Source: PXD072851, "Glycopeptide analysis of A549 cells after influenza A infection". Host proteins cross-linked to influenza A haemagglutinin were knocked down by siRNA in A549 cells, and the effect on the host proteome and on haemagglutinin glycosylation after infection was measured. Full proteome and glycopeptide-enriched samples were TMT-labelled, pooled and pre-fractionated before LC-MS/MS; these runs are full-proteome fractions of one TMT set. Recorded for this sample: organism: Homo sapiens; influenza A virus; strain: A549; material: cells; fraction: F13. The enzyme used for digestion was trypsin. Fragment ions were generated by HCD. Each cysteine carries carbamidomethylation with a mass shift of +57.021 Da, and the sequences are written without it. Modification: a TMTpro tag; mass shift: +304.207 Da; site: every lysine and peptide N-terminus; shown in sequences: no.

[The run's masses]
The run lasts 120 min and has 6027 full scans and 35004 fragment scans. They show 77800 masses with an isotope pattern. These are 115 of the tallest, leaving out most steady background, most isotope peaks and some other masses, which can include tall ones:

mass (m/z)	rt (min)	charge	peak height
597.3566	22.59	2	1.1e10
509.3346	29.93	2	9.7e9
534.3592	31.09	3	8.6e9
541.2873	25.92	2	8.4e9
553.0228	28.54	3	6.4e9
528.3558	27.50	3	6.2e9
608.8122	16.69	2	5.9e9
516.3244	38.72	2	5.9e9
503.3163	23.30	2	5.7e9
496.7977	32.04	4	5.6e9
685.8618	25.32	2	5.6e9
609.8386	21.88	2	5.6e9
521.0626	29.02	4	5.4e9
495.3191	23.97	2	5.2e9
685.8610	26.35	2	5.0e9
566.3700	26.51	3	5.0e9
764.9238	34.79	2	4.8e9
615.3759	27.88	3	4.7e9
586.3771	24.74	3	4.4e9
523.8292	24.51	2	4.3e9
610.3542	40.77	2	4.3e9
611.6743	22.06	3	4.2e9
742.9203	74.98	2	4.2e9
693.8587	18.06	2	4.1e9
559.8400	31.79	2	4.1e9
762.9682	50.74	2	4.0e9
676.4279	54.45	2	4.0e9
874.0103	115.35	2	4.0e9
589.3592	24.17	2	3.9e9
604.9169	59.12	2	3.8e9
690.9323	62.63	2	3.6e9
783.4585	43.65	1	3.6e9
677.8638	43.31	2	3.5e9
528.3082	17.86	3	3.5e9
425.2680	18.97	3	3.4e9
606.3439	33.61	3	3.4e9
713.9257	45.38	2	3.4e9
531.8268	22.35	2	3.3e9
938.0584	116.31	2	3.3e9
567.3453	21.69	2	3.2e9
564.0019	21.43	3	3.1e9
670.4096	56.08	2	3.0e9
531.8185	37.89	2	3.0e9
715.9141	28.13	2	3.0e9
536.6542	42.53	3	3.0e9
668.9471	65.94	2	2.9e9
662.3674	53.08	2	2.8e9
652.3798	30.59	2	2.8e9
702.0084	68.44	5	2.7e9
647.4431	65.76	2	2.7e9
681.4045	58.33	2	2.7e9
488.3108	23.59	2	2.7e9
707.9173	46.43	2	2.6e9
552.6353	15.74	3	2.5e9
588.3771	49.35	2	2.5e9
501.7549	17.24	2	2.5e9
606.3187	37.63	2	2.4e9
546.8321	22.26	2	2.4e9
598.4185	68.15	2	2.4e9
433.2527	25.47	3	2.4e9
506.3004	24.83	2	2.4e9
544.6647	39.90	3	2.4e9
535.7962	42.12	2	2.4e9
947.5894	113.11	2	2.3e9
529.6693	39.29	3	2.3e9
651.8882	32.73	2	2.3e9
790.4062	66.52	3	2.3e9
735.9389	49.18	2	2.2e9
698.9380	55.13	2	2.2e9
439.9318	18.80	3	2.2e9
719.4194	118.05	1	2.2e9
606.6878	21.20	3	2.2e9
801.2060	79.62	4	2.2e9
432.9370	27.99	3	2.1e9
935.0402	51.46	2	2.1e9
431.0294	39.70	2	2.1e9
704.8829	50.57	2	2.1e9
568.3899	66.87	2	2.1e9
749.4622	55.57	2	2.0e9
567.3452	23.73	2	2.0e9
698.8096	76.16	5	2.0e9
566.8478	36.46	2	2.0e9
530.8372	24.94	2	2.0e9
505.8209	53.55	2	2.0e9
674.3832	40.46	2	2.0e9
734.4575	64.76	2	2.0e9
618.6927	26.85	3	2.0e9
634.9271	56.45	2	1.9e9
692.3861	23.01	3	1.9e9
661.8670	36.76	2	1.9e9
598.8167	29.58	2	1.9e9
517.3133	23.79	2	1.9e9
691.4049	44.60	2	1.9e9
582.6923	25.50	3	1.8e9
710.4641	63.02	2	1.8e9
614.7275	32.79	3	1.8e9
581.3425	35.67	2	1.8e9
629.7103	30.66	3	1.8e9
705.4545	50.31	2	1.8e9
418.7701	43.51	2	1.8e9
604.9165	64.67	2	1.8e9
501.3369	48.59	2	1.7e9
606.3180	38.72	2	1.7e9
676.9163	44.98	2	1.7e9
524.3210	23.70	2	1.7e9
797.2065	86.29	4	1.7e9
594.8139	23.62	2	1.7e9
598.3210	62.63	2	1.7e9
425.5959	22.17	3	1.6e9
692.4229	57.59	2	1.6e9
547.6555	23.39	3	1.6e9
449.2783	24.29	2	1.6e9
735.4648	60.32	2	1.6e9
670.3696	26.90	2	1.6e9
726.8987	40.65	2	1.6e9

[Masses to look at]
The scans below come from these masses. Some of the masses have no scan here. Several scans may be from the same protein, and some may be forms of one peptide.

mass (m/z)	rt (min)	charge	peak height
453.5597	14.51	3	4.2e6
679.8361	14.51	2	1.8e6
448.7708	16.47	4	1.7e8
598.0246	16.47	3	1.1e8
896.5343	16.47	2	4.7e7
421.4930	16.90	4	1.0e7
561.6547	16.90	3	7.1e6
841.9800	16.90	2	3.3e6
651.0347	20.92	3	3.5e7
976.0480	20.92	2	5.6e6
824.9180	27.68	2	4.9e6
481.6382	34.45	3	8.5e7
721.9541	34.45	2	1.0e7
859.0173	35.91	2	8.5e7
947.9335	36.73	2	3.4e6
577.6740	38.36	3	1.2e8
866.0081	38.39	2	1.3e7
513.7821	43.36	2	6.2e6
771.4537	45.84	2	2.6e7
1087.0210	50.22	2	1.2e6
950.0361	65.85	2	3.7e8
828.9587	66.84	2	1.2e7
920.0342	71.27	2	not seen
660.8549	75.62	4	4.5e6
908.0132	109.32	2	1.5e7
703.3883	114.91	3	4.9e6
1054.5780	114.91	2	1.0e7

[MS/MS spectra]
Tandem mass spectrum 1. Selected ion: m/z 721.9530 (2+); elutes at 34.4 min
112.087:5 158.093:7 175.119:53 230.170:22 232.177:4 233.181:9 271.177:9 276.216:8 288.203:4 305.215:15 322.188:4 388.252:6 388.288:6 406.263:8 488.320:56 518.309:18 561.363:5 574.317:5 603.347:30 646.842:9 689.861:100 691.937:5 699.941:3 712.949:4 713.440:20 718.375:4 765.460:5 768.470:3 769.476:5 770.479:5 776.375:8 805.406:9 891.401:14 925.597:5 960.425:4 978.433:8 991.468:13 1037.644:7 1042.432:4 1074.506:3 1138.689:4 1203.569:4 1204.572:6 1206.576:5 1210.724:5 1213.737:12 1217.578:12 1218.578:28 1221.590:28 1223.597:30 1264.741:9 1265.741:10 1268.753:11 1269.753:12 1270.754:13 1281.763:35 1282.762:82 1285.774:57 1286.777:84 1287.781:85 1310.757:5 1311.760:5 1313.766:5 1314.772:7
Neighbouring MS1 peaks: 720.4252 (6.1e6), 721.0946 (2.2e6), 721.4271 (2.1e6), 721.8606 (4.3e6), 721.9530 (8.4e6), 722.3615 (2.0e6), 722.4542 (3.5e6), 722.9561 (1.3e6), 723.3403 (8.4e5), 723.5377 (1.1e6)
Proposed sequence: TSKPVFR 85%
From: Transmembrane protein 126A (TMEM126A, Q9H061)
Identified fragments: y1+ (175.119) | y2+ (322.188) | y4+ (518.309) | y6+ (1037.644) | b1+ (406.263) | b3+ (925.597) | b5++ (561.363) | y1-NH3+ (158.093) | precursor-H2O++ (712.949) | precursor-NH3++ (713.440) | immonium R-NH3 (112.087) | tag ion (305.215)
Apparently also in the isolation window: M[Oxidation]GESDDSILR, charge 2, m/z 721.86; its peaks: y2+ (288.203) | y4+ (488.320) | y5+ (603.347) | y6+ (718.375) | y7+ (805.406) | y9+ (991.468) | b7+ (1042.432)

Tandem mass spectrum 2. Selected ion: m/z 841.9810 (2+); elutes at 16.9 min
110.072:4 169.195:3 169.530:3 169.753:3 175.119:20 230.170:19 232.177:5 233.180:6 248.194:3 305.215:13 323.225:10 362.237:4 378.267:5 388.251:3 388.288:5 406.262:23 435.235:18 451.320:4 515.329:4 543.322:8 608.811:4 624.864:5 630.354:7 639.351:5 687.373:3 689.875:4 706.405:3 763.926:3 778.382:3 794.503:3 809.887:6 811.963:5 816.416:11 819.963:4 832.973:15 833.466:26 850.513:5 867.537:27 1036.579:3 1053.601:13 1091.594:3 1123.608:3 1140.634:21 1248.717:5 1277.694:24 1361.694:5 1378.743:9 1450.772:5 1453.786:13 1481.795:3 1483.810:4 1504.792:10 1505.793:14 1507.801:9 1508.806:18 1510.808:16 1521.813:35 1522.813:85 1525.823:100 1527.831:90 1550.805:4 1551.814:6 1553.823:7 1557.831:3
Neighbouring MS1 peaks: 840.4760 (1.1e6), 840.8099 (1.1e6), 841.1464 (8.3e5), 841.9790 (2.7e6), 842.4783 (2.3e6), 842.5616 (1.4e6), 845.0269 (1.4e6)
Proposed sequence: THSGEKPYR 99%
From: Zinc finger protein 48 (ZNF48, Q96MX3) (or a close relative)
Identified fragments: y1+ (175.119) | y3+ (435.235) | y4+ (867.537) | y6+ (1053.601) | y7+ (1140.634) | y8+ (1277.694) | y8++ (639.351) | b1+ (406.262) | b2+ (543.322) | b3+ (630.354) | b4+ (687.373) | b5+ (816.416) | b6+ (1248.717) | b6++ (624.864) | y4-NH3+ (850.513) | y6-NH3+ (1036.579) | y7-NH3+ (1123.608) | a1+ (378.267) | a2+ (515.329) | precursor-H2O++ (832.973) | precursor-NH3++ (833.466) | int(SGEK) (706.405) | immonium H (110.072) | tag ion (305.215)

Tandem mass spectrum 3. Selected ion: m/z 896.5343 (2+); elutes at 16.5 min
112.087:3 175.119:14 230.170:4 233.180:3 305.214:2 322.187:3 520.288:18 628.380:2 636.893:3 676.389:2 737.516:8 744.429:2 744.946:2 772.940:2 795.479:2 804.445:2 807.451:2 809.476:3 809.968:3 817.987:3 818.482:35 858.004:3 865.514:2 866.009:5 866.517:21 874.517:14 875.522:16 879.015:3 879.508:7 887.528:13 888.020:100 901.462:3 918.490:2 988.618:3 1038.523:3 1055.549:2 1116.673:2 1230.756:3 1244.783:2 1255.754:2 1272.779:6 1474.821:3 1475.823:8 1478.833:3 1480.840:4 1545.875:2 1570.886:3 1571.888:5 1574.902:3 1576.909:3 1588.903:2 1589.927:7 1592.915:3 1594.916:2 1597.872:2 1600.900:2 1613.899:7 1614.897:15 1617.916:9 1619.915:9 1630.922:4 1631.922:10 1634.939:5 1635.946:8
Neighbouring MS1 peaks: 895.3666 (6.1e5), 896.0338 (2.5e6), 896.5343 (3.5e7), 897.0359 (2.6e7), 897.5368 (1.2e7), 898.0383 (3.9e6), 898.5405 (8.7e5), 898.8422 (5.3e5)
Proposed sequence: KHNQRPTFR 99%
From: Filamin-A (FLNA, P21333)
Identified fragments: y1+ (175.119) | y2+ (322.187) | y4+ (520.288) | y5+ (676.389) | y6+ (804.445) | y7+ (918.490) | y8+ (1055.549) | b1+ (737.516) | b3+ (988.618) | b4+ (1116.673) | b5+ (1272.779) | b5++ (636.893) | b8++ (809.476) | y7-NH3+ (901.462) | y8-NH3+ (1038.523) | b5-NH3+ (1255.754) | b5-NH3++ (628.380) | a5+ (1244.783) | precursor-H2O++ (887.528) | precursor-NH3++ (888.020) | immonium R-NH3 (112.087) | tag ion (305.214)

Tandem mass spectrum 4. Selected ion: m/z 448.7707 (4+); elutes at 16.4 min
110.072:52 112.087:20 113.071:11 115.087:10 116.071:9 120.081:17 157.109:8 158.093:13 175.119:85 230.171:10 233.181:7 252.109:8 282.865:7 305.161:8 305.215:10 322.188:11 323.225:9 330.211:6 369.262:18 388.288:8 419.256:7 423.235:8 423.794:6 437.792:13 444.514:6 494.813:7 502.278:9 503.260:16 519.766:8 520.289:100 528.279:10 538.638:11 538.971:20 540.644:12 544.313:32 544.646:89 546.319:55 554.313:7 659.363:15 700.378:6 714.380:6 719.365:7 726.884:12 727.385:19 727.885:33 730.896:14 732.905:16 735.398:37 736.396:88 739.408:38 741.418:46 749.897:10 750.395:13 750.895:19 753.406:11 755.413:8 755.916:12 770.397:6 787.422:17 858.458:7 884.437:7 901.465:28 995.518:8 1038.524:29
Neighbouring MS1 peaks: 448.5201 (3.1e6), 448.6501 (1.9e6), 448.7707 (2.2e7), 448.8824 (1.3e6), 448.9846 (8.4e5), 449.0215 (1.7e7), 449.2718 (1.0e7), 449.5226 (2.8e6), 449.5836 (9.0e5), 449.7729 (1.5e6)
Same neutral mass as scan 3, at another charge and at about the same time. Shared peaks include scan 3's y1+, y2+ and y4+.
Proposed sequence: KHNQRPTFR 99%
From: Filamin-A (FLNA, P21333)
Identified fragments: y1+ (175.119) | y2+ (322.188) | y3+ (423.235) | y4+ (520.289) | y8++ (528.279) | b1++ (369.262) | b2++ (437.792) | b3++ (494.813) | b3+++ (330.211) | y1-H2O+ (157.109) | y1-NH3+ (158.093) | y2-NH3+ (305.161) | y4-H2O+ (502.278) | y4-NH3+ (503.260) | y5-NH3+ (659.363) | y6-NH3+ (787.422) | y7-NH3+ (901.465) | y8-NH3+ (1038.524) | y8-NH3++ (519.766) | precursor-NH3++++ (444.514) | immonium H (110.072) | immonium R-NH3 (112.087) | immonium F (120.081) | tag ion (305.215)

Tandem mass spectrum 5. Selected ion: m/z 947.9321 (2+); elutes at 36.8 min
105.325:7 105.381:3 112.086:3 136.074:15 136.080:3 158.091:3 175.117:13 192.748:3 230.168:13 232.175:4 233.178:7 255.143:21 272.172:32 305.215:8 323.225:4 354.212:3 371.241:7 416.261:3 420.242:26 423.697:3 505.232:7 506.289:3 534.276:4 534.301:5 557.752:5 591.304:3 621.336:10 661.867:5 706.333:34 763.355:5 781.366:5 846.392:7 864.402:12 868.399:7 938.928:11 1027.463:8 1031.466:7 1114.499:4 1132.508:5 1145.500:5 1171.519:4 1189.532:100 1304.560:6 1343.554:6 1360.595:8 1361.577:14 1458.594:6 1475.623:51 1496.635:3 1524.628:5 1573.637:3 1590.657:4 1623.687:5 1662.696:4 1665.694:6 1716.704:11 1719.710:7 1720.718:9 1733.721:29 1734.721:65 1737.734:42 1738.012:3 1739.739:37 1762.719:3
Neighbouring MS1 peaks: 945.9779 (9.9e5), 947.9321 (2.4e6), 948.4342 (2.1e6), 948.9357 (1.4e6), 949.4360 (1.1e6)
Proposed sequence: DNGN[Deamidated]GTYSCSYVPR 99%
From: Filamin-A (FLNA, P21333)
Identified fragments: y1+ (175.117) | y2+ (272.172) | y3+ (371.241) | y4+ (534.301) | y5+ (621.336) | y6+ (781.366) | y7+ (868.399) | y8+ (1031.466) | y9+ (1132.508) | y10+ (1189.532) | y11+ (1304.560) | y13+ (1475.623) | b1+ (420.242) | b3+ (591.304) | b4+ (706.333) | b5+ (763.355) | b6+ (864.402) | b7+ (1027.463) | b8+ (1114.499) | b11+ (1524.628) | b12+ (1623.687) | y1-NH3+ (158.091) | y2-NH3+ (255.143) | y3-NH3+ (354.212) | y9-H2O++ (557.752) | y10-H2O+ (1171.519) | y13-NH3+ (1458.594) | b6-H2O+ (846.392) | b10-H2O+ (1343.554) | a2+ (506.289) | a11+ (1496.635) | precursor-H2O++ (938.928) | immonium R-NH3 (112.086) | immonium Y (136.074) | tag ion (305.215)

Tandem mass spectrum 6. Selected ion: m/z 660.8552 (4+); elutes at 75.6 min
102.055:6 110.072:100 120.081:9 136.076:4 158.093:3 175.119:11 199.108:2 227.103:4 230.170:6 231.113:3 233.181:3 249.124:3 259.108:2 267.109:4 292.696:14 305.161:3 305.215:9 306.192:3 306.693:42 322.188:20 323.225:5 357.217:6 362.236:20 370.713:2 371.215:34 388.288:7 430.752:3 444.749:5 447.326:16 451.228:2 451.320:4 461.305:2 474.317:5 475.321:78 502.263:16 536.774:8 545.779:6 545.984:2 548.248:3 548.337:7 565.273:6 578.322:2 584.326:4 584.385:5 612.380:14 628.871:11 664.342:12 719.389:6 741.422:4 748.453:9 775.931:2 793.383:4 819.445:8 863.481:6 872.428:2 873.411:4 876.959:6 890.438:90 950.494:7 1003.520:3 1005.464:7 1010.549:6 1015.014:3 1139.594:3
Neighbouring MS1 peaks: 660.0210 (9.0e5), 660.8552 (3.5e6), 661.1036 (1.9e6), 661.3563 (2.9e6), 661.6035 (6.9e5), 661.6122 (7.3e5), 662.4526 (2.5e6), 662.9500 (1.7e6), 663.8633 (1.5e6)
Proposed sequence: GLHEFDSLKDPEVNEFR 99%
From: Phosphatidylinositol 4,5-bisphosphate 3-kinase catalytic subunit beta isoform (PIK3CB, P42338)
Identified fragments: y1+ (175.119) | y2+ (322.188) | y3+ (451.228) | y4+ (565.273) | y5+ (664.342) | y6+ (793.383) | y7+ (890.438) | y8+ (1005.464) | y9++ (719.389) | y10++ (775.931) | y11++ (819.445) | y12++ (876.959) | y13++ (950.494) | y14++ (1015.014) | b1+ (362.236) | b2+ (475.321) | b3+ (612.380) | b3++ (306.693) | b4+ (741.422) | b4++ (371.215) | b5++ (444.749) | b6+ (1003.520) | b6++ (502.263) | b7++ (545.779) | b9+++ (545.984) | b10+++ (584.326) | y1-NH3+ (158.093) | y2-NH3+ (305.161) | y4-NH3+ (548.248) | y7-H2O+ (872.428) | y7-NH3+ (873.411) | b7-H2O++ (536.774) | a2+ (447.326) | a3+ (584.385) | int(PE-CO) (199.108) | int(PE) (227.103) | int(HE) (267.109) | int(KD) (548.337) | int(DSLK) (748.453) | immonium E (102.055) | immonium H (110.072) | immonium F (120.081) | tag ion (305.215)

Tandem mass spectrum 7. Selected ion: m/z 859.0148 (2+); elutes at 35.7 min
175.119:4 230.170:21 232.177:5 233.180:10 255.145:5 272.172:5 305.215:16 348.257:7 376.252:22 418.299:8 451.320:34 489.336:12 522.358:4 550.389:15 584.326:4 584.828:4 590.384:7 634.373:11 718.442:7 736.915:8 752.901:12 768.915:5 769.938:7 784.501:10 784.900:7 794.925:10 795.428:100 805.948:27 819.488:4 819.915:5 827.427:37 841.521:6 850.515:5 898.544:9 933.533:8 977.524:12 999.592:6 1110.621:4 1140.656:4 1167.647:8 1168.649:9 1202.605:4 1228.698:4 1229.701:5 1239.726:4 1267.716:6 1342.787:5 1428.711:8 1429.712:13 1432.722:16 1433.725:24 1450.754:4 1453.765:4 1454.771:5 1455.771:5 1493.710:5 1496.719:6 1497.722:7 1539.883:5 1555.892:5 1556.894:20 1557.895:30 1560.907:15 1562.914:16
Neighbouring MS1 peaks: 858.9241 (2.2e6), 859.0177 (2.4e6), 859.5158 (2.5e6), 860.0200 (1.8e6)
Proposed sequence: ALTQTGGPHVK 99%
From: Filamin-A (FLNA, P21333)
Identified fragments: y1+ (451.320) | y2+ (550.389) | y4+ (784.501) | y5+ (841.521) | y6+ (898.544) | y7+ (999.592) | y9+ (1228.698) | b1+ (376.252) | b2+ (489.336) | b3+ (590.384) | b4+ (718.442) | b5+ (819.488) | b7+ (933.533) | b9+ (1167.647) | b9++ (584.326) | y8-NH3+ (1110.621) | a1+ (348.257) | tag ion (305.215) | b9++ 13C (584.828) | b9+ 13C (1168.649) | y9+ 13C (1229.701)

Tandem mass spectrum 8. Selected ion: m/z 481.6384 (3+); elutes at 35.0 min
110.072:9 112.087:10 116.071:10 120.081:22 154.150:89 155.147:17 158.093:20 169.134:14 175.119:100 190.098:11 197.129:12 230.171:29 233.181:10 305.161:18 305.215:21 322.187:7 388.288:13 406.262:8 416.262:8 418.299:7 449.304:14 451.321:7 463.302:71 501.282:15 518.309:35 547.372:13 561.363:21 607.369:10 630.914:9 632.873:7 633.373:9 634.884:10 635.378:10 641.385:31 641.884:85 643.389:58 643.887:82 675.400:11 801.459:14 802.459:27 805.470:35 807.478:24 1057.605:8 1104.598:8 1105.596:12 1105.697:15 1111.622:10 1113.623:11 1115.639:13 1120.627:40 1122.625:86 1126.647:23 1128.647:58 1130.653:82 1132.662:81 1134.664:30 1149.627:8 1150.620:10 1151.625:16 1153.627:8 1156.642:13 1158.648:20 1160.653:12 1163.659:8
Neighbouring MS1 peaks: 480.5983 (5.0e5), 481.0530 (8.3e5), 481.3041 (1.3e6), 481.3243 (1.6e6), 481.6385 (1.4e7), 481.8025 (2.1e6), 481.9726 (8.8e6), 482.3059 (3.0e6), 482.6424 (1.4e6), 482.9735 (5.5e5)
Same neutral mass as scan 1, in a different charge state. Shared peaks include scan 1's b1+, b5++, y1+, y2+ and y4+.
Proposed sequence: TSKPVFR 90%
From: Transmembrane protein 126A (TMEM126A, Q9H061)
Identified fragments: y1+ (175.119) | y2+ (322.187) | y4+ (518.309) | b1+ (406.262) | b3++ (463.302) | b5++ (561.363) | y1-NH3+ (158.093) | y2-NH3+ (305.161) | y4-NH3+ (501.282) | immonium R-NH3 (112.087) | immonium F (120.081) | tag ion (305.215)

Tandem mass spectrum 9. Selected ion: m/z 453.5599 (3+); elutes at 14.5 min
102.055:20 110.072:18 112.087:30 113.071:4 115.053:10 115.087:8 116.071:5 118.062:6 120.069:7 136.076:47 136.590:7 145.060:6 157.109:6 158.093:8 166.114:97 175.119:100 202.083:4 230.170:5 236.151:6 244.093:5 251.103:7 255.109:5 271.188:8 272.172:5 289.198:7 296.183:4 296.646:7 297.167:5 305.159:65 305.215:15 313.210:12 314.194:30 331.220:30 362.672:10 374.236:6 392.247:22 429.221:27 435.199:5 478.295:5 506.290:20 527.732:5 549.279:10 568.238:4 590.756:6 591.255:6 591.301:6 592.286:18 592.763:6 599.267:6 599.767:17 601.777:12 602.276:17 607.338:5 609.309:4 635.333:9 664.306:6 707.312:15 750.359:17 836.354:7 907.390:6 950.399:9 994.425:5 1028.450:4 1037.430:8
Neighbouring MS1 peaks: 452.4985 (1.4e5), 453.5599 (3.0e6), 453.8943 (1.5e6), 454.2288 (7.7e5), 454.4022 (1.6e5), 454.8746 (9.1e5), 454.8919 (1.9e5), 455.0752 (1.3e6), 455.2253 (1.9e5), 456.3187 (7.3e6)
Proposed sequence: SNEDYDRR 99%
From: Neurabin-2 (PPP1R9B, Q96SB3) (or a close relative)
Identified fragments: y1+ (175.119) | y2+ (331.220) | y2++ (166.114) | y4+ (609.309) | y4++ (305.159) | y5++ (362.672) | b1+ (392.247) | b2+ (506.290) | b3+ (635.333) | b4+ (750.359) | b6+ (1028.450) | y1-H2O+ (157.109) | y1-NH3+ (158.093) | y2-H2O+ (313.210) | y2-NH3+ (314.194) | y3-NH3+ (429.221) | y4-H2O+ (591.301) | y4-NH3+ (592.286) | y4-NH3++ (296.646) | y5-NH3+ (707.312) | y6-NH3+ (836.354) | y7-NH3+ (950.399) | a2+ (478.295) | a3+ (607.338) | int(NE) (244.093) | int(YDR) (435.199) | immonium E (102.055) | immonium R-NH3 (112.087) | immonium Y (136.076) | tag ion (305.215)

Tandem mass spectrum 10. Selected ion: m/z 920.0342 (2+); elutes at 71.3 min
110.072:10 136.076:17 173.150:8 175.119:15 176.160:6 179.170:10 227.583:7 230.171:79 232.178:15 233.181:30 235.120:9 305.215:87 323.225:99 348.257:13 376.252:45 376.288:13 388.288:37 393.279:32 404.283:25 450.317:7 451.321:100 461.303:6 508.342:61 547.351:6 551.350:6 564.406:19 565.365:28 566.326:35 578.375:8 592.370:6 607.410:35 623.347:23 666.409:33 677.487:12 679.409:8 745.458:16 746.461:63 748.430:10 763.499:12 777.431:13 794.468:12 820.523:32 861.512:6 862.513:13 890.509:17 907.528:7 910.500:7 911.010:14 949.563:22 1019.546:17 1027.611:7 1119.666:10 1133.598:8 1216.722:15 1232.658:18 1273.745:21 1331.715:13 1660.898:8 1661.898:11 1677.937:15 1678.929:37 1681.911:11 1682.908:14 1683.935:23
Proposed sequence: AW[Trp->Kynurenin]GPGLEGGVVGK 90%
From: Filamin-A (FLNA, P21333)
Identified fragments: y1+ (451.321) | y2+ (508.342) | y3+ (607.410) | y5+ (763.499) | y6+ (820.523) | y7+ (949.563) | y9+ (1119.666) | y10+ (1216.722) | y11+ (1273.745) | b1+ (376.252) | b2+ (566.326) | b3+ (623.347) | b6+ (890.509) | b7+ (1019.546) | b9+ (1133.598) | b10+ (1232.658) | b11+ (1331.715) | a1+ (348.257) | a6+ (862.513) | tag ion (305.215)

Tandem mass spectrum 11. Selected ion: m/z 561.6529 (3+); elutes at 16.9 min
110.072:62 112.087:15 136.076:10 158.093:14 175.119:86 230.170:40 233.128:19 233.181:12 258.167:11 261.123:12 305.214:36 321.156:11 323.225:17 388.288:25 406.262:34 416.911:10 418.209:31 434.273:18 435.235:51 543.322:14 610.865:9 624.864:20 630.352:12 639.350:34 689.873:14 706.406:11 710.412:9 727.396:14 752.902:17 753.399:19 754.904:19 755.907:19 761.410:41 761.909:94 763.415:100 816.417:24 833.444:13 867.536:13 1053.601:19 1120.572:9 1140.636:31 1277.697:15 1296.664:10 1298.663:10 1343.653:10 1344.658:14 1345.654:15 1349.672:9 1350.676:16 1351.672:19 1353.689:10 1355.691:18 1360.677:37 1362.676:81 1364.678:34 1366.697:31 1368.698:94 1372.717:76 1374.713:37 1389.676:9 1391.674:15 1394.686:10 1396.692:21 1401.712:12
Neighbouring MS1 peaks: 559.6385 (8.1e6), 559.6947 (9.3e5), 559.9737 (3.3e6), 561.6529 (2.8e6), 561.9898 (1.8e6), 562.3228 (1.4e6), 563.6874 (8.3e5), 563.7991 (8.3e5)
Same neutral mass as scan 2, at another charge and at about the same time. Recurring here: that scan's b6++, y1+, y3+, y4+, y6+, y7+, y8+ and y8++.
Proposed sequence: THSGEKPYR 99%
From: Zinc finger protein 48 (ZNF48, Q96MX3) (or a close relative)
Identified fragments: y1+ (175.119) | y3+ (435.235) | y4+ (867.536) | y4++ (434.273) | y6+ (1053.601) | y7+ (1140.636) | y8+ (1277.697) | y8++ (639.350) | b1+ (406.262) | b2+ (543.322) | b3+ (630.352) | b5+ (816.417) | b6++ (624.864) | y1-NH3+ (158.093) | y2-NH3+ (321.156) | y3-NH3+ (418.209) | int(SGEK) (706.406) | immonium H (110.072) | immonium R-NH3 (112.087) | immonium Y (136.076) | tag ion (305.214)

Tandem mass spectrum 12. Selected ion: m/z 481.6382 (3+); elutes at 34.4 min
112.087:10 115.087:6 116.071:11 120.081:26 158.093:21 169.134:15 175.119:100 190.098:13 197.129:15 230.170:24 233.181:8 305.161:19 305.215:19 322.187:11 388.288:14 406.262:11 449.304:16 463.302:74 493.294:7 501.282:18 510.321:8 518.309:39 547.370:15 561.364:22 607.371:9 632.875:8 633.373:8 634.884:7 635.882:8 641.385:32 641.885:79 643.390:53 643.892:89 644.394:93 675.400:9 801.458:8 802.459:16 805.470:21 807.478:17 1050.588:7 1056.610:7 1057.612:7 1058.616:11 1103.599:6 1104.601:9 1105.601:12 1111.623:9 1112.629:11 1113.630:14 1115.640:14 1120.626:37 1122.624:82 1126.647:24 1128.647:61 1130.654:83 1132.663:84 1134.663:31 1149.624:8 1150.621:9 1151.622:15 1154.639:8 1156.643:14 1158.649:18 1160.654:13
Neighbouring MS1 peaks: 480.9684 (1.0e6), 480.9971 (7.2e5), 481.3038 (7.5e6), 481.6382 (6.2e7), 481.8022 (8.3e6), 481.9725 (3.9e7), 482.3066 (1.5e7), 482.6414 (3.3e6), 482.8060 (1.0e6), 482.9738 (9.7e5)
The same precursor as scan 8. Recurring here: that scan's b1+, b3++, b5++, y1+, y2+ and y4+.
Proposed sequence: TSKPVFR 98%
From: Transmembrane protein 126A (TMEM126A, Q9H061)
Identified fragments: y1+ (175.119) | y2+ (322.187) | y4+ (518.309) | b1+ (406.262) | b2+ (493.294) | b3++ (463.302) | b5++ (561.364) | y1-NH3+ (158.093) | y2-NH3+ (305.161) | y4-NH3+ (501.282) | y6-H2O++ (510.321) | immonium R-NH3 (112.087) | immonium F (120.081) | tag ion (305.215)

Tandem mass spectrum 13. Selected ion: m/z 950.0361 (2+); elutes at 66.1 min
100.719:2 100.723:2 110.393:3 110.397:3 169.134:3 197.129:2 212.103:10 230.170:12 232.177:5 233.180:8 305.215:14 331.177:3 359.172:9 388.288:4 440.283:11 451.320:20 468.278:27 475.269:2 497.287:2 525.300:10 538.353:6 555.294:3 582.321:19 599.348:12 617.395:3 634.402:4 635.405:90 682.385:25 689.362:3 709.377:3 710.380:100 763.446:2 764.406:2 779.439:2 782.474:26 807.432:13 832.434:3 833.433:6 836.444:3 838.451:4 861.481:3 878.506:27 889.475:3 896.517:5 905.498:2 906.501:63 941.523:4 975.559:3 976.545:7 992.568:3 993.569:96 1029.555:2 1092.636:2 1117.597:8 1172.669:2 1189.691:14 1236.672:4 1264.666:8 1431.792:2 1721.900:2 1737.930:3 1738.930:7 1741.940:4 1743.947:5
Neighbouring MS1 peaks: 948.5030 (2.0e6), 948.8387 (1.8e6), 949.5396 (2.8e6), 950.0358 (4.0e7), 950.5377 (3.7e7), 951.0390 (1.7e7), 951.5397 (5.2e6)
Proposed sequence: YGGQPVPNFPSK 99%
From: Filamin-A (FLNA, P21333)
Identified fragments: y1+ (451.320) | y2+ (538.353) | y3+ (635.405) | y4+ (782.474) | y5+ (896.517) | y6+ (993.569) | y6++ (497.287) | y7+ (1092.636) | y8+ (1189.691) | y11+ (1431.792) | b1+ (468.278) | b2+ (525.300) | b3+ (582.321) | b4+ (710.380) | b5+ (807.432) | b6+ (906.501) | b8+ (1117.597) | b9+ (1264.666) | y3-H2O+ (617.395) | y5-H2O+ (878.506) | y6-H2O+ (975.559) | y6-NH3+ (976.545) | y8-NH3+ (1172.669) | b6-NH3+ (889.475) | a1+ (440.283) | a4+ (682.385) | a5+ (779.439) | a9+ (1236.672) | precursor-NH3++ (941.523) | int(PV-CO) (169.134) | int(PV) (197.129) | int(PN) (212.103) | int(PNF) (359.172) | int(PVPNF) (555.294) | tag ion (305.215)

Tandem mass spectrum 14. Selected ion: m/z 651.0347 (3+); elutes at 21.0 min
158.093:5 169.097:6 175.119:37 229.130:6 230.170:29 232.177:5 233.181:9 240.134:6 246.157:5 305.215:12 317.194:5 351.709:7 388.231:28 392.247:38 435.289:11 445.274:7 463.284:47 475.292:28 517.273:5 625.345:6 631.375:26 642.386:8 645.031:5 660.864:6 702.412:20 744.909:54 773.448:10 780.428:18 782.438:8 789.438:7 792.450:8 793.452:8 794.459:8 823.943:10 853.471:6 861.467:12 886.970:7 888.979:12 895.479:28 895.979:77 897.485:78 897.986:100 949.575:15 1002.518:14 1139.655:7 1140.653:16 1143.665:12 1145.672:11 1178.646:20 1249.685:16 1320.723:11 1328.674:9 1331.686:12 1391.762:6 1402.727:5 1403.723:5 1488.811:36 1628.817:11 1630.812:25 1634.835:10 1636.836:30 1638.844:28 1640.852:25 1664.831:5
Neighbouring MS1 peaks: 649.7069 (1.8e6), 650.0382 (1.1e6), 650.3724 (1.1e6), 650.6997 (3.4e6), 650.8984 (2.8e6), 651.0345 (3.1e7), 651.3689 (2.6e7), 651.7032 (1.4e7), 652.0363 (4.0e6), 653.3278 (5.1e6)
Proposed sequence: SAPAAAGGDKEAAAR 99%
From: Neurabin-2 (PPP1R9B, Q96SB3)
Identified fragments: y1+ (175.119) | y2+ (246.157) | y3+ (317.194) | y4+ (388.231) | y5+ (517.273) | y6+ (949.575) | y6++ (475.292) | y9+ (1178.646) | y10+ (1249.685) | y10++ (625.345) | y11+ (1320.723) | y11++ (660.864) | y12+ (1391.762) | y13+ (1488.811) | y13++ (744.909) | y14++ (780.428) | b1+ (392.247) | b2+ (463.284) | b4+ (631.375) | b5+ (702.412) | b6+ (773.448) | b9+ (1002.518) | b11++ (782.438) | b13++ (853.471) | y1-NH3+ (158.093) | y2-NH3+ (229.130) | b2-H2O+ (445.274) | a2+ (435.289) | precursor-H2O+++ (645.031) | int(AP) (169.097) | int(APA) (240.134) | tag ion (305.215)

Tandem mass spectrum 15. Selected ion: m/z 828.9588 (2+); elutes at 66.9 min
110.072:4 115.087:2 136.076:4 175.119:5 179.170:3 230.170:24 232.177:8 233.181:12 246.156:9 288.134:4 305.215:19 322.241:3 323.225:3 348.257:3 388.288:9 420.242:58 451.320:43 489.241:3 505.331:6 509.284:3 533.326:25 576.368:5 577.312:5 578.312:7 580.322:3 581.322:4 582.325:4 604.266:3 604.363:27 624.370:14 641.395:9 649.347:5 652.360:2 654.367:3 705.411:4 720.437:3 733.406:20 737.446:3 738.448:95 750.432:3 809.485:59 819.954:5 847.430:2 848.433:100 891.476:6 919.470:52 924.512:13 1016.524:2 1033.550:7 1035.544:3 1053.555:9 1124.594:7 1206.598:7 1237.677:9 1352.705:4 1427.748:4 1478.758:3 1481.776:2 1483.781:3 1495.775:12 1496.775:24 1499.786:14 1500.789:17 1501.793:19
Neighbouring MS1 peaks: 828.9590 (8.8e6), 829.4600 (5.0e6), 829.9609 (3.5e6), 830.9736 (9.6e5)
Proposed sequence: DLAEDAPW[Trp->Kynurenin]K 90%
From: Filamin-A (FLNA, P21333) (or a close relative)
Identified fragments: y1+ (451.320) | y2+ (641.395) | y3+ (738.448) | y4+ (809.485) | y5+ (924.512) | y6+ (1053.555) | y7+ (1124.594) | y8+ (1237.677) | b1+ (420.242) | b2+ (533.326) | b3+ (604.363) | b4+ (733.406) | b5+ (848.433) | b6+ (919.470) | b7+ (1016.524) | b8+ (1206.598) | y2-NH3+ (624.370) | y3-H2O+ (720.437) | y6-H2O+ (1035.544) | a2+ (505.331) | a3+ (576.368) | a4+ (705.411) | a6+ (891.476) | precursor-H2O++ (819.954) | int(PW[Trp->Kynurenin]) (288.134) | tag ion (305.215)

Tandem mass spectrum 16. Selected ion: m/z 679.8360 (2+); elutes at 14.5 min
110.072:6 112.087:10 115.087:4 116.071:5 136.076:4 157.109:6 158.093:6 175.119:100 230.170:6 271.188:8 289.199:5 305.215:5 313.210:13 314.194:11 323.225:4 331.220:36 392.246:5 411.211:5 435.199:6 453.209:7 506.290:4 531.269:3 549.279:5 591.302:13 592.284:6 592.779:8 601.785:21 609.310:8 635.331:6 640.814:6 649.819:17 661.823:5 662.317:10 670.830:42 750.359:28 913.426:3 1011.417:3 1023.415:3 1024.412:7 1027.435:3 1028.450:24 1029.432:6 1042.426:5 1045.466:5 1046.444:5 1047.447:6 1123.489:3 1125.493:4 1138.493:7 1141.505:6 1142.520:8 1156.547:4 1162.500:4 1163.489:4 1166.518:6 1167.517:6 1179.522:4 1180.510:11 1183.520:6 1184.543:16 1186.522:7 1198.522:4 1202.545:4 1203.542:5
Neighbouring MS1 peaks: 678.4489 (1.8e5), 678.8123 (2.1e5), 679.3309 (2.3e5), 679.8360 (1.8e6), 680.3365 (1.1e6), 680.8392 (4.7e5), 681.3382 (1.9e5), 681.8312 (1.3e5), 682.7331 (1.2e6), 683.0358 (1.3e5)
Same neutral mass as scan 9, in a different charge state and at about the same time. Shared peaks include that scan's b1+, b2+, b3+, b4+, b6+, y1+, y2+ and y4+.
Proposed sequence: SNEDYDRR 99%
From: Neurabin-2 (PPP1R9B, Q96SB3) (or a close relative)
Identified fragments: y1+ (175.119) | y2+ (331.220) | y4+ (609.310) | b1+ (392.246) | b2+ (506.290) | b3+ (635.331) | b4+ (750.359) | b5+ (913.426) | b6+ (1028.450) | b7+ (1184.543) | b7++ (592.779) | y1-H2O+ (157.109) | y1-NH3+ (158.093) | y2-H2O+ (313.210) | y2-NH3+ (314.194) | y4-H2O+ (591.302) | y4-NH3+ (592.284) | b6-NH3+ (1011.417) | b7-NH3+ (1167.517) | precursor-H2O++ (670.830) | int(YDR) (435.199) | immonium R-NH3 (112.087) | immonium Y (136.076) | tag ion (305.215)

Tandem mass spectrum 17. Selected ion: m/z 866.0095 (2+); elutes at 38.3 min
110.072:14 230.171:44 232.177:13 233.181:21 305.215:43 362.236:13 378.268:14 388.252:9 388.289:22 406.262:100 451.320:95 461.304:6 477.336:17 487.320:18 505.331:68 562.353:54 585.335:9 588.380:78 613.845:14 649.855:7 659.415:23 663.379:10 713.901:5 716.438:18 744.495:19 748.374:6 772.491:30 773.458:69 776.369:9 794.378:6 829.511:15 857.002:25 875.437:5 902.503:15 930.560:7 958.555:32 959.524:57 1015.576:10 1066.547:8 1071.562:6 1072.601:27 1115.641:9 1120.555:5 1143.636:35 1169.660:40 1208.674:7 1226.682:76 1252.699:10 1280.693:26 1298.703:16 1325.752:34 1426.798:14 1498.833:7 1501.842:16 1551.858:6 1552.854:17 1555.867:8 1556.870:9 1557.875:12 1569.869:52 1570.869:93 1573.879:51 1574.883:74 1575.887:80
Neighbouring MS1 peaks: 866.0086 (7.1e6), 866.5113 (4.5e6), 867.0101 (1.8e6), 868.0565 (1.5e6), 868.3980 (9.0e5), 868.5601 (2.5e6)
Proposed sequence: TVGPLGEGGAHK 99%
From: Filamin-A (FLNA, P21333) (or a close relative)
Identified fragments: y1+ (451.320) | y2+ (588.380) | y4+ (716.438) | y5+ (773.458) | y6+ (902.503) | y7+ (959.524) | y9+ (1169.660) | y9++ (585.335) | y10+ (1226.682) | y10++ (613.845) | y11+ (1325.752) | y11++ (663.379) | b1+ (406.262) | b2+ (505.331) | b3+ (562.353) | b5+ (772.491) | b6+ (829.511) | b7+ (958.555) | b8+ (1015.576) | b9+ (1072.601) | b10+ (1143.636) | b11+ (1280.693) | y10-H2O+ (1208.674) | b2-H2O+ (487.320) | a1+ (378.268) | a2+ (477.336) | a5+ (744.495) | a7+ (930.560) | a10+ (1115.641) | a11+ (1252.699) | precursor-H2O++ (857.002) | immonium H (110.072) | tag ion (305.215)

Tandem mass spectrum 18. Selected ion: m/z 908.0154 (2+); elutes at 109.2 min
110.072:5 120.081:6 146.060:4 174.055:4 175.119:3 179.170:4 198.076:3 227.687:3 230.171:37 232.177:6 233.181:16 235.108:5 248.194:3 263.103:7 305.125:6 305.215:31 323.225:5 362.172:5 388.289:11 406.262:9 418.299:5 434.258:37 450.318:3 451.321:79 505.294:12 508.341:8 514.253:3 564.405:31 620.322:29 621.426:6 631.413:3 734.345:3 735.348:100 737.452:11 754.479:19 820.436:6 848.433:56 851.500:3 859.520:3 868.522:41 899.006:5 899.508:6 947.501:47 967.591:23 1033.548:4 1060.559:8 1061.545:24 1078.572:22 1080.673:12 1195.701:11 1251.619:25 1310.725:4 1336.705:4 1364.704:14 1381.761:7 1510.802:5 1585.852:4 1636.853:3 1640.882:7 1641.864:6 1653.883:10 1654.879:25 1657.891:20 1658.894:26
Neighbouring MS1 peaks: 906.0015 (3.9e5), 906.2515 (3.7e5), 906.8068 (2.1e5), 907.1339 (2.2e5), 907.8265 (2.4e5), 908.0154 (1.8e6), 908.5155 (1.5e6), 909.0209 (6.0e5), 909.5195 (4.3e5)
Proposed sequence: unassigned

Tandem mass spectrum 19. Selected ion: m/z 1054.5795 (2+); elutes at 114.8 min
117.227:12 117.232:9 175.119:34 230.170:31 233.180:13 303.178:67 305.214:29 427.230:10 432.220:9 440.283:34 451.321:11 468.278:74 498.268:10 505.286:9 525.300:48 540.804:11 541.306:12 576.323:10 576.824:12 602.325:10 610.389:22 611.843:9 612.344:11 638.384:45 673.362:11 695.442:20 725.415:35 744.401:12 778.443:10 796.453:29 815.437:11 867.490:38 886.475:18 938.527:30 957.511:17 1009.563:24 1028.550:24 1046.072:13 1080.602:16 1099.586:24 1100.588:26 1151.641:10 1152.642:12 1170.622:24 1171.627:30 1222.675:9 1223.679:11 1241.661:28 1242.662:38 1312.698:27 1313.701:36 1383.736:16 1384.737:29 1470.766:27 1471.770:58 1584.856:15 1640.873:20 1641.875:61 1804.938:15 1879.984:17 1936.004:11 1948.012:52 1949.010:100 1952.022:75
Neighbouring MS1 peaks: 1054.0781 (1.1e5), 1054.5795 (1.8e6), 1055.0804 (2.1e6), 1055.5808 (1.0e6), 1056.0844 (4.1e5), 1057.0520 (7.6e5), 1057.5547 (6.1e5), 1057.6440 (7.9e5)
Proposed sequence: YGLSAAAAAAAAAAAAVEQR 99%
From: Probable E3 ubiquitin-protein ligase IRF2BPL (IRF2BPL, Q9H1B7)
Identified fragments: y1+ (175.119) | y2+ (303.178) | y3+ (432.220) | y5+ (602.325) | y6+ (673.362) | y7+ (744.401) | y8+ (815.437) | y9+ (886.475) | y10+ (957.511) | y11+ (1028.550) | y12+ (1099.586) | y13+ (1170.622) | y14+ (1241.661) | y15+ (1312.698) | y16+ (1383.736) | y17+ (1470.766) | y19+ (1640.873) | b1+ (468.278) | b2+ (525.300) | b3+ (638.384) | b4+ (725.415) | b5+ (796.453) | b6+ (867.490) | b7+ (938.527) | b8+ (1009.563) | b9+ (1080.602) | b10+ (1151.641) | b11+ (1222.675) | b5-H2O+ (778.443) | a1+ (440.283) | a3+ (610.389) | precursor-NH3++ (1046.072) | tag ion (305.214) | y12+ 13C (1100.588) | b10+ 13C (1152.642) | y13+ 13C (1171.627) | b11+ 13C (1223.679) | y14+ 13C (1242.662) | y15+ 13C (1313.701)

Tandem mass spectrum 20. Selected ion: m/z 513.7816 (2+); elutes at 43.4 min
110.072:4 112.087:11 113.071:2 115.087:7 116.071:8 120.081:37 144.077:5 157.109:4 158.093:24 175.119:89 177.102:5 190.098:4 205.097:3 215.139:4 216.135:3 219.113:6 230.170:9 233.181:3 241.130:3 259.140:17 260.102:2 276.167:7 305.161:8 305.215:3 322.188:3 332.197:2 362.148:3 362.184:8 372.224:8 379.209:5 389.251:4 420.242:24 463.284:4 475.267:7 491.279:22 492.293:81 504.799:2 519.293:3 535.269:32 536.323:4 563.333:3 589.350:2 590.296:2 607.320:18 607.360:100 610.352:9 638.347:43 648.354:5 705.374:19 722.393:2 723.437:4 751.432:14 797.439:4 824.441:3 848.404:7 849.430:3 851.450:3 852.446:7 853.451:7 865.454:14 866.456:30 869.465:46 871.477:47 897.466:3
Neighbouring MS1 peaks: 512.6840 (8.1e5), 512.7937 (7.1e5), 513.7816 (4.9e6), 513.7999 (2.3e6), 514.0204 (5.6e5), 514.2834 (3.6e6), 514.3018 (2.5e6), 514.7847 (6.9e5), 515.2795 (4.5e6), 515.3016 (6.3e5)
Proposed sequence: not identified

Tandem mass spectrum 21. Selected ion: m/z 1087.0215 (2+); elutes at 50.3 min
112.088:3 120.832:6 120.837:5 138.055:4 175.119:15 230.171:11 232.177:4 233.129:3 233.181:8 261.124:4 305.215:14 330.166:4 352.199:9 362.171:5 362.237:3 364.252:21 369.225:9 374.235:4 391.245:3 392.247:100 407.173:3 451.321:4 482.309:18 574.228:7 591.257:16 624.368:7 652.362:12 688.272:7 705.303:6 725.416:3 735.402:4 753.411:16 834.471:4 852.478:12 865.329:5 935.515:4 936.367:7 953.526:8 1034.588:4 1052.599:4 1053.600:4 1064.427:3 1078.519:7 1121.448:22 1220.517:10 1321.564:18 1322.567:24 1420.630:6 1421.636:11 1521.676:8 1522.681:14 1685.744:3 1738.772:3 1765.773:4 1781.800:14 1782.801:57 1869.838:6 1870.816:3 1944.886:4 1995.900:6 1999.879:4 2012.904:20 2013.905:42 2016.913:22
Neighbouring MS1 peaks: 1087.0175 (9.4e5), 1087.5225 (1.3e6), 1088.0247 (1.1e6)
Proposed sequence: unassigned

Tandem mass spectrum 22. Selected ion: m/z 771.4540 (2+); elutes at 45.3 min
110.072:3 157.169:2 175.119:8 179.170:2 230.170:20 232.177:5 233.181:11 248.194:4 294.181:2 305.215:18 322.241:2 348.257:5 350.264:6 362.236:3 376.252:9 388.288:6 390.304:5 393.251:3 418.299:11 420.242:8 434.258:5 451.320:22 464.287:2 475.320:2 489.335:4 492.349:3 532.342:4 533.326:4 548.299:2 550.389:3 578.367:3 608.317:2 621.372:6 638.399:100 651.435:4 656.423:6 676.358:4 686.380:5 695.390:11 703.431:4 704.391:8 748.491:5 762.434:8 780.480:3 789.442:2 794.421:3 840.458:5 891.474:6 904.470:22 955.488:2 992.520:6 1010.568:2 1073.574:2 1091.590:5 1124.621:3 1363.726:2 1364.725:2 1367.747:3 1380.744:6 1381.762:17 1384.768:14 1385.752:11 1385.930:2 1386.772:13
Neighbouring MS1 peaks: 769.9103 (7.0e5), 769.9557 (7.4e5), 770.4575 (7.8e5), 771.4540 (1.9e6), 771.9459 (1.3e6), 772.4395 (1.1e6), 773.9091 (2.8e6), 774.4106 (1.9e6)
Proposed sequence: LNTEETVK 99%
From: Phosphatidylinositol 4,5-bisphosphate 3-kinase catalytic subunit beta isoform (PIK3CB, P42338)
Identified fragments: y1+ (451.320) | y2+ (550.389) | y3+ (651.435) | y4+ (780.480) | y6+ (1010.568) | y7+ (1124.621) | b1+ (418.299) | b2+ (532.342) | b4+ (762.434) | b5+ (891.474) | b6+ (992.520) | b7+ (1091.590) | b7-H2O+ (1073.574) | a1+ (390.304) | tag ion (305.215)

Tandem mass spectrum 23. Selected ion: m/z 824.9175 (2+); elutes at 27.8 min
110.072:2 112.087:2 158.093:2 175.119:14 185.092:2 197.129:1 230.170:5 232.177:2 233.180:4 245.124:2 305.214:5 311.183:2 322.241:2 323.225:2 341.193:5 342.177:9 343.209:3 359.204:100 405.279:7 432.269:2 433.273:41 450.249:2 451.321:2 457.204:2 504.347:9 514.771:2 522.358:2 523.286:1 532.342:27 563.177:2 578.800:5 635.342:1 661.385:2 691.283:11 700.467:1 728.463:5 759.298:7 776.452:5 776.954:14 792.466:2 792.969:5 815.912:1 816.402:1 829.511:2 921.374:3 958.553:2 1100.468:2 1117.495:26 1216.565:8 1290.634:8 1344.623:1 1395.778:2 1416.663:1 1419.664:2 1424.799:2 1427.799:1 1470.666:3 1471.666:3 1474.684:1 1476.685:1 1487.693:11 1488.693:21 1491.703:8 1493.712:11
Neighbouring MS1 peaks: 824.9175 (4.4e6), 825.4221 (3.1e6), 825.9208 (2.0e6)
Proposed sequence: QVPVTEGCDPSR 99%
From: Filamin-A (FLNA, P21333)
Identified fragments: y1+ (175.119) | y3+ (359.204) | y6+ (691.283) | y8+ (921.374) | y10+ (1117.495) | y11+ (1216.565) | b1+ (433.273) | b2+ (532.342) | b4+ (728.463) | b5+ (829.511) | b6+ (958.553) | b9+ (1290.634) | y1-NH3+ (158.093) | y2-NH3+ (245.124) | y3-H2O+ (341.193) | y3-NH3+ (342.177) | y4-NH3+ (457.204) | y10-NH3+ (1100.468) | a1+ (405.279) | a2+ (504.347) | a4+ (700.467) | precursor-H2O++ (815.912) | precursor-NH3++ (816.402) | int(PS) (185.092) | int(VP) (197.129) | immonium R-NH3 (112.087) | tag ion (305.214)

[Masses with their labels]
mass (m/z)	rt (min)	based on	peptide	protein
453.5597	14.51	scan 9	SNEDYDRR	PPP1R9B (or a close relative)
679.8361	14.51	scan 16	SNEDYDRR	PPP1R9B (or a close relative)
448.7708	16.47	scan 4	KHNQRPTFR	FLNA
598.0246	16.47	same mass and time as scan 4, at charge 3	KHNQRPTFR	FLNA
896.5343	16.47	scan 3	KHNQRPTFR	FLNA
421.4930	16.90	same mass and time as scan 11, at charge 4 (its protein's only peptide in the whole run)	THSGEKPYR	ZNF48 (or a close relative) (rests on one peptide)
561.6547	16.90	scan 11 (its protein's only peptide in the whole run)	THSGEKPYR	ZNF48 (or a close relative) (rests on one peptide)
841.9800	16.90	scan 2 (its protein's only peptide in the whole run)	THSGEKPYR	ZNF48 (or a close relative) (rests on one peptide)
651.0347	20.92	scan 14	SAPAAAGGDKEAAAR	PPP1R9B
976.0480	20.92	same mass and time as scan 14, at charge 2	SAPAAAGGDKEAAAR	PPP1R9B
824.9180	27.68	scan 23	QVPVTEGCDPSR	FLNA
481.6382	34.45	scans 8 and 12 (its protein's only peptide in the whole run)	TSKPVFR	TMEM126A (rests on one peptide)
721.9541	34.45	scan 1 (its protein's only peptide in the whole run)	TSKPVFR	TMEM126A (rests on one peptide)
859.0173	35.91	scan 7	ALTQTGGPHVK	FLNA
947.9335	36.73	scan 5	DNGN[Deamidated]GTYSCSYVPR	FLNA
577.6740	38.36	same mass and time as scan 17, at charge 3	TVGPLGEGGAHK	FLNA (or a close relative)
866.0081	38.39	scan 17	TVGPLGEGGAHK	FLNA (or a close relative)
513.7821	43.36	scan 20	unlabelled	-
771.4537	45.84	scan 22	LNTEETVK	PIK3CB
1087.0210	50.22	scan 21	unlabelled	-
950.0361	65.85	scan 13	YGGQPVPNFPSK	FLNA
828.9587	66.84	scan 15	DLAEDAPW[Trp->Kynurenin]K	FLNA (or a close relative)
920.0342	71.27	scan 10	AW[Trp->Kynurenin]GPGLEGGVVGK	FLNA
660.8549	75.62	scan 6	GLHEFDSLKDPEVNEFR	PIK3CB
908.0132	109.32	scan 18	unlabelled	-
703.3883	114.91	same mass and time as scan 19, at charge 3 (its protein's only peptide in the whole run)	YGLSAAAAAAAAAAAAVEQR	IRF2BPL (rests on one peptide)
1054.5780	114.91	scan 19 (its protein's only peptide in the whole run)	YGLSAAAAAAAAAAAAVEQR	IRF2BPL (rests on one peptide)

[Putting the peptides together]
- Scans 3, 4, 5, 7, 10, 13, 15, 17 and 23: 8 peptides of Filamin-A (FLNA, P21333). These scans cover residues 34-42, 92-100, 581-593, 725-738, 1235-1246, 1284-1294, 1346-1357 and 2229-2240 of its 2647 residues. 2 of the peptides could also come from a close relative.
- Scans 6 and 22: 2 peptides of Phosphatidylinositol 4,5-bisphosphate 3-kinase catalytic subunit beta isoform (PIK3CB, P42338). These scans cover residues 133-149 and 343-350 of its 1070 residues.
- Scans 9, 14 and 16: 2 peptides of Neurabin-2 (PPP1R9B, Q96SB3). These scans cover residues 154-168 and 463-470 of its 817 residues. 1 of the peptides could also come from a close relative.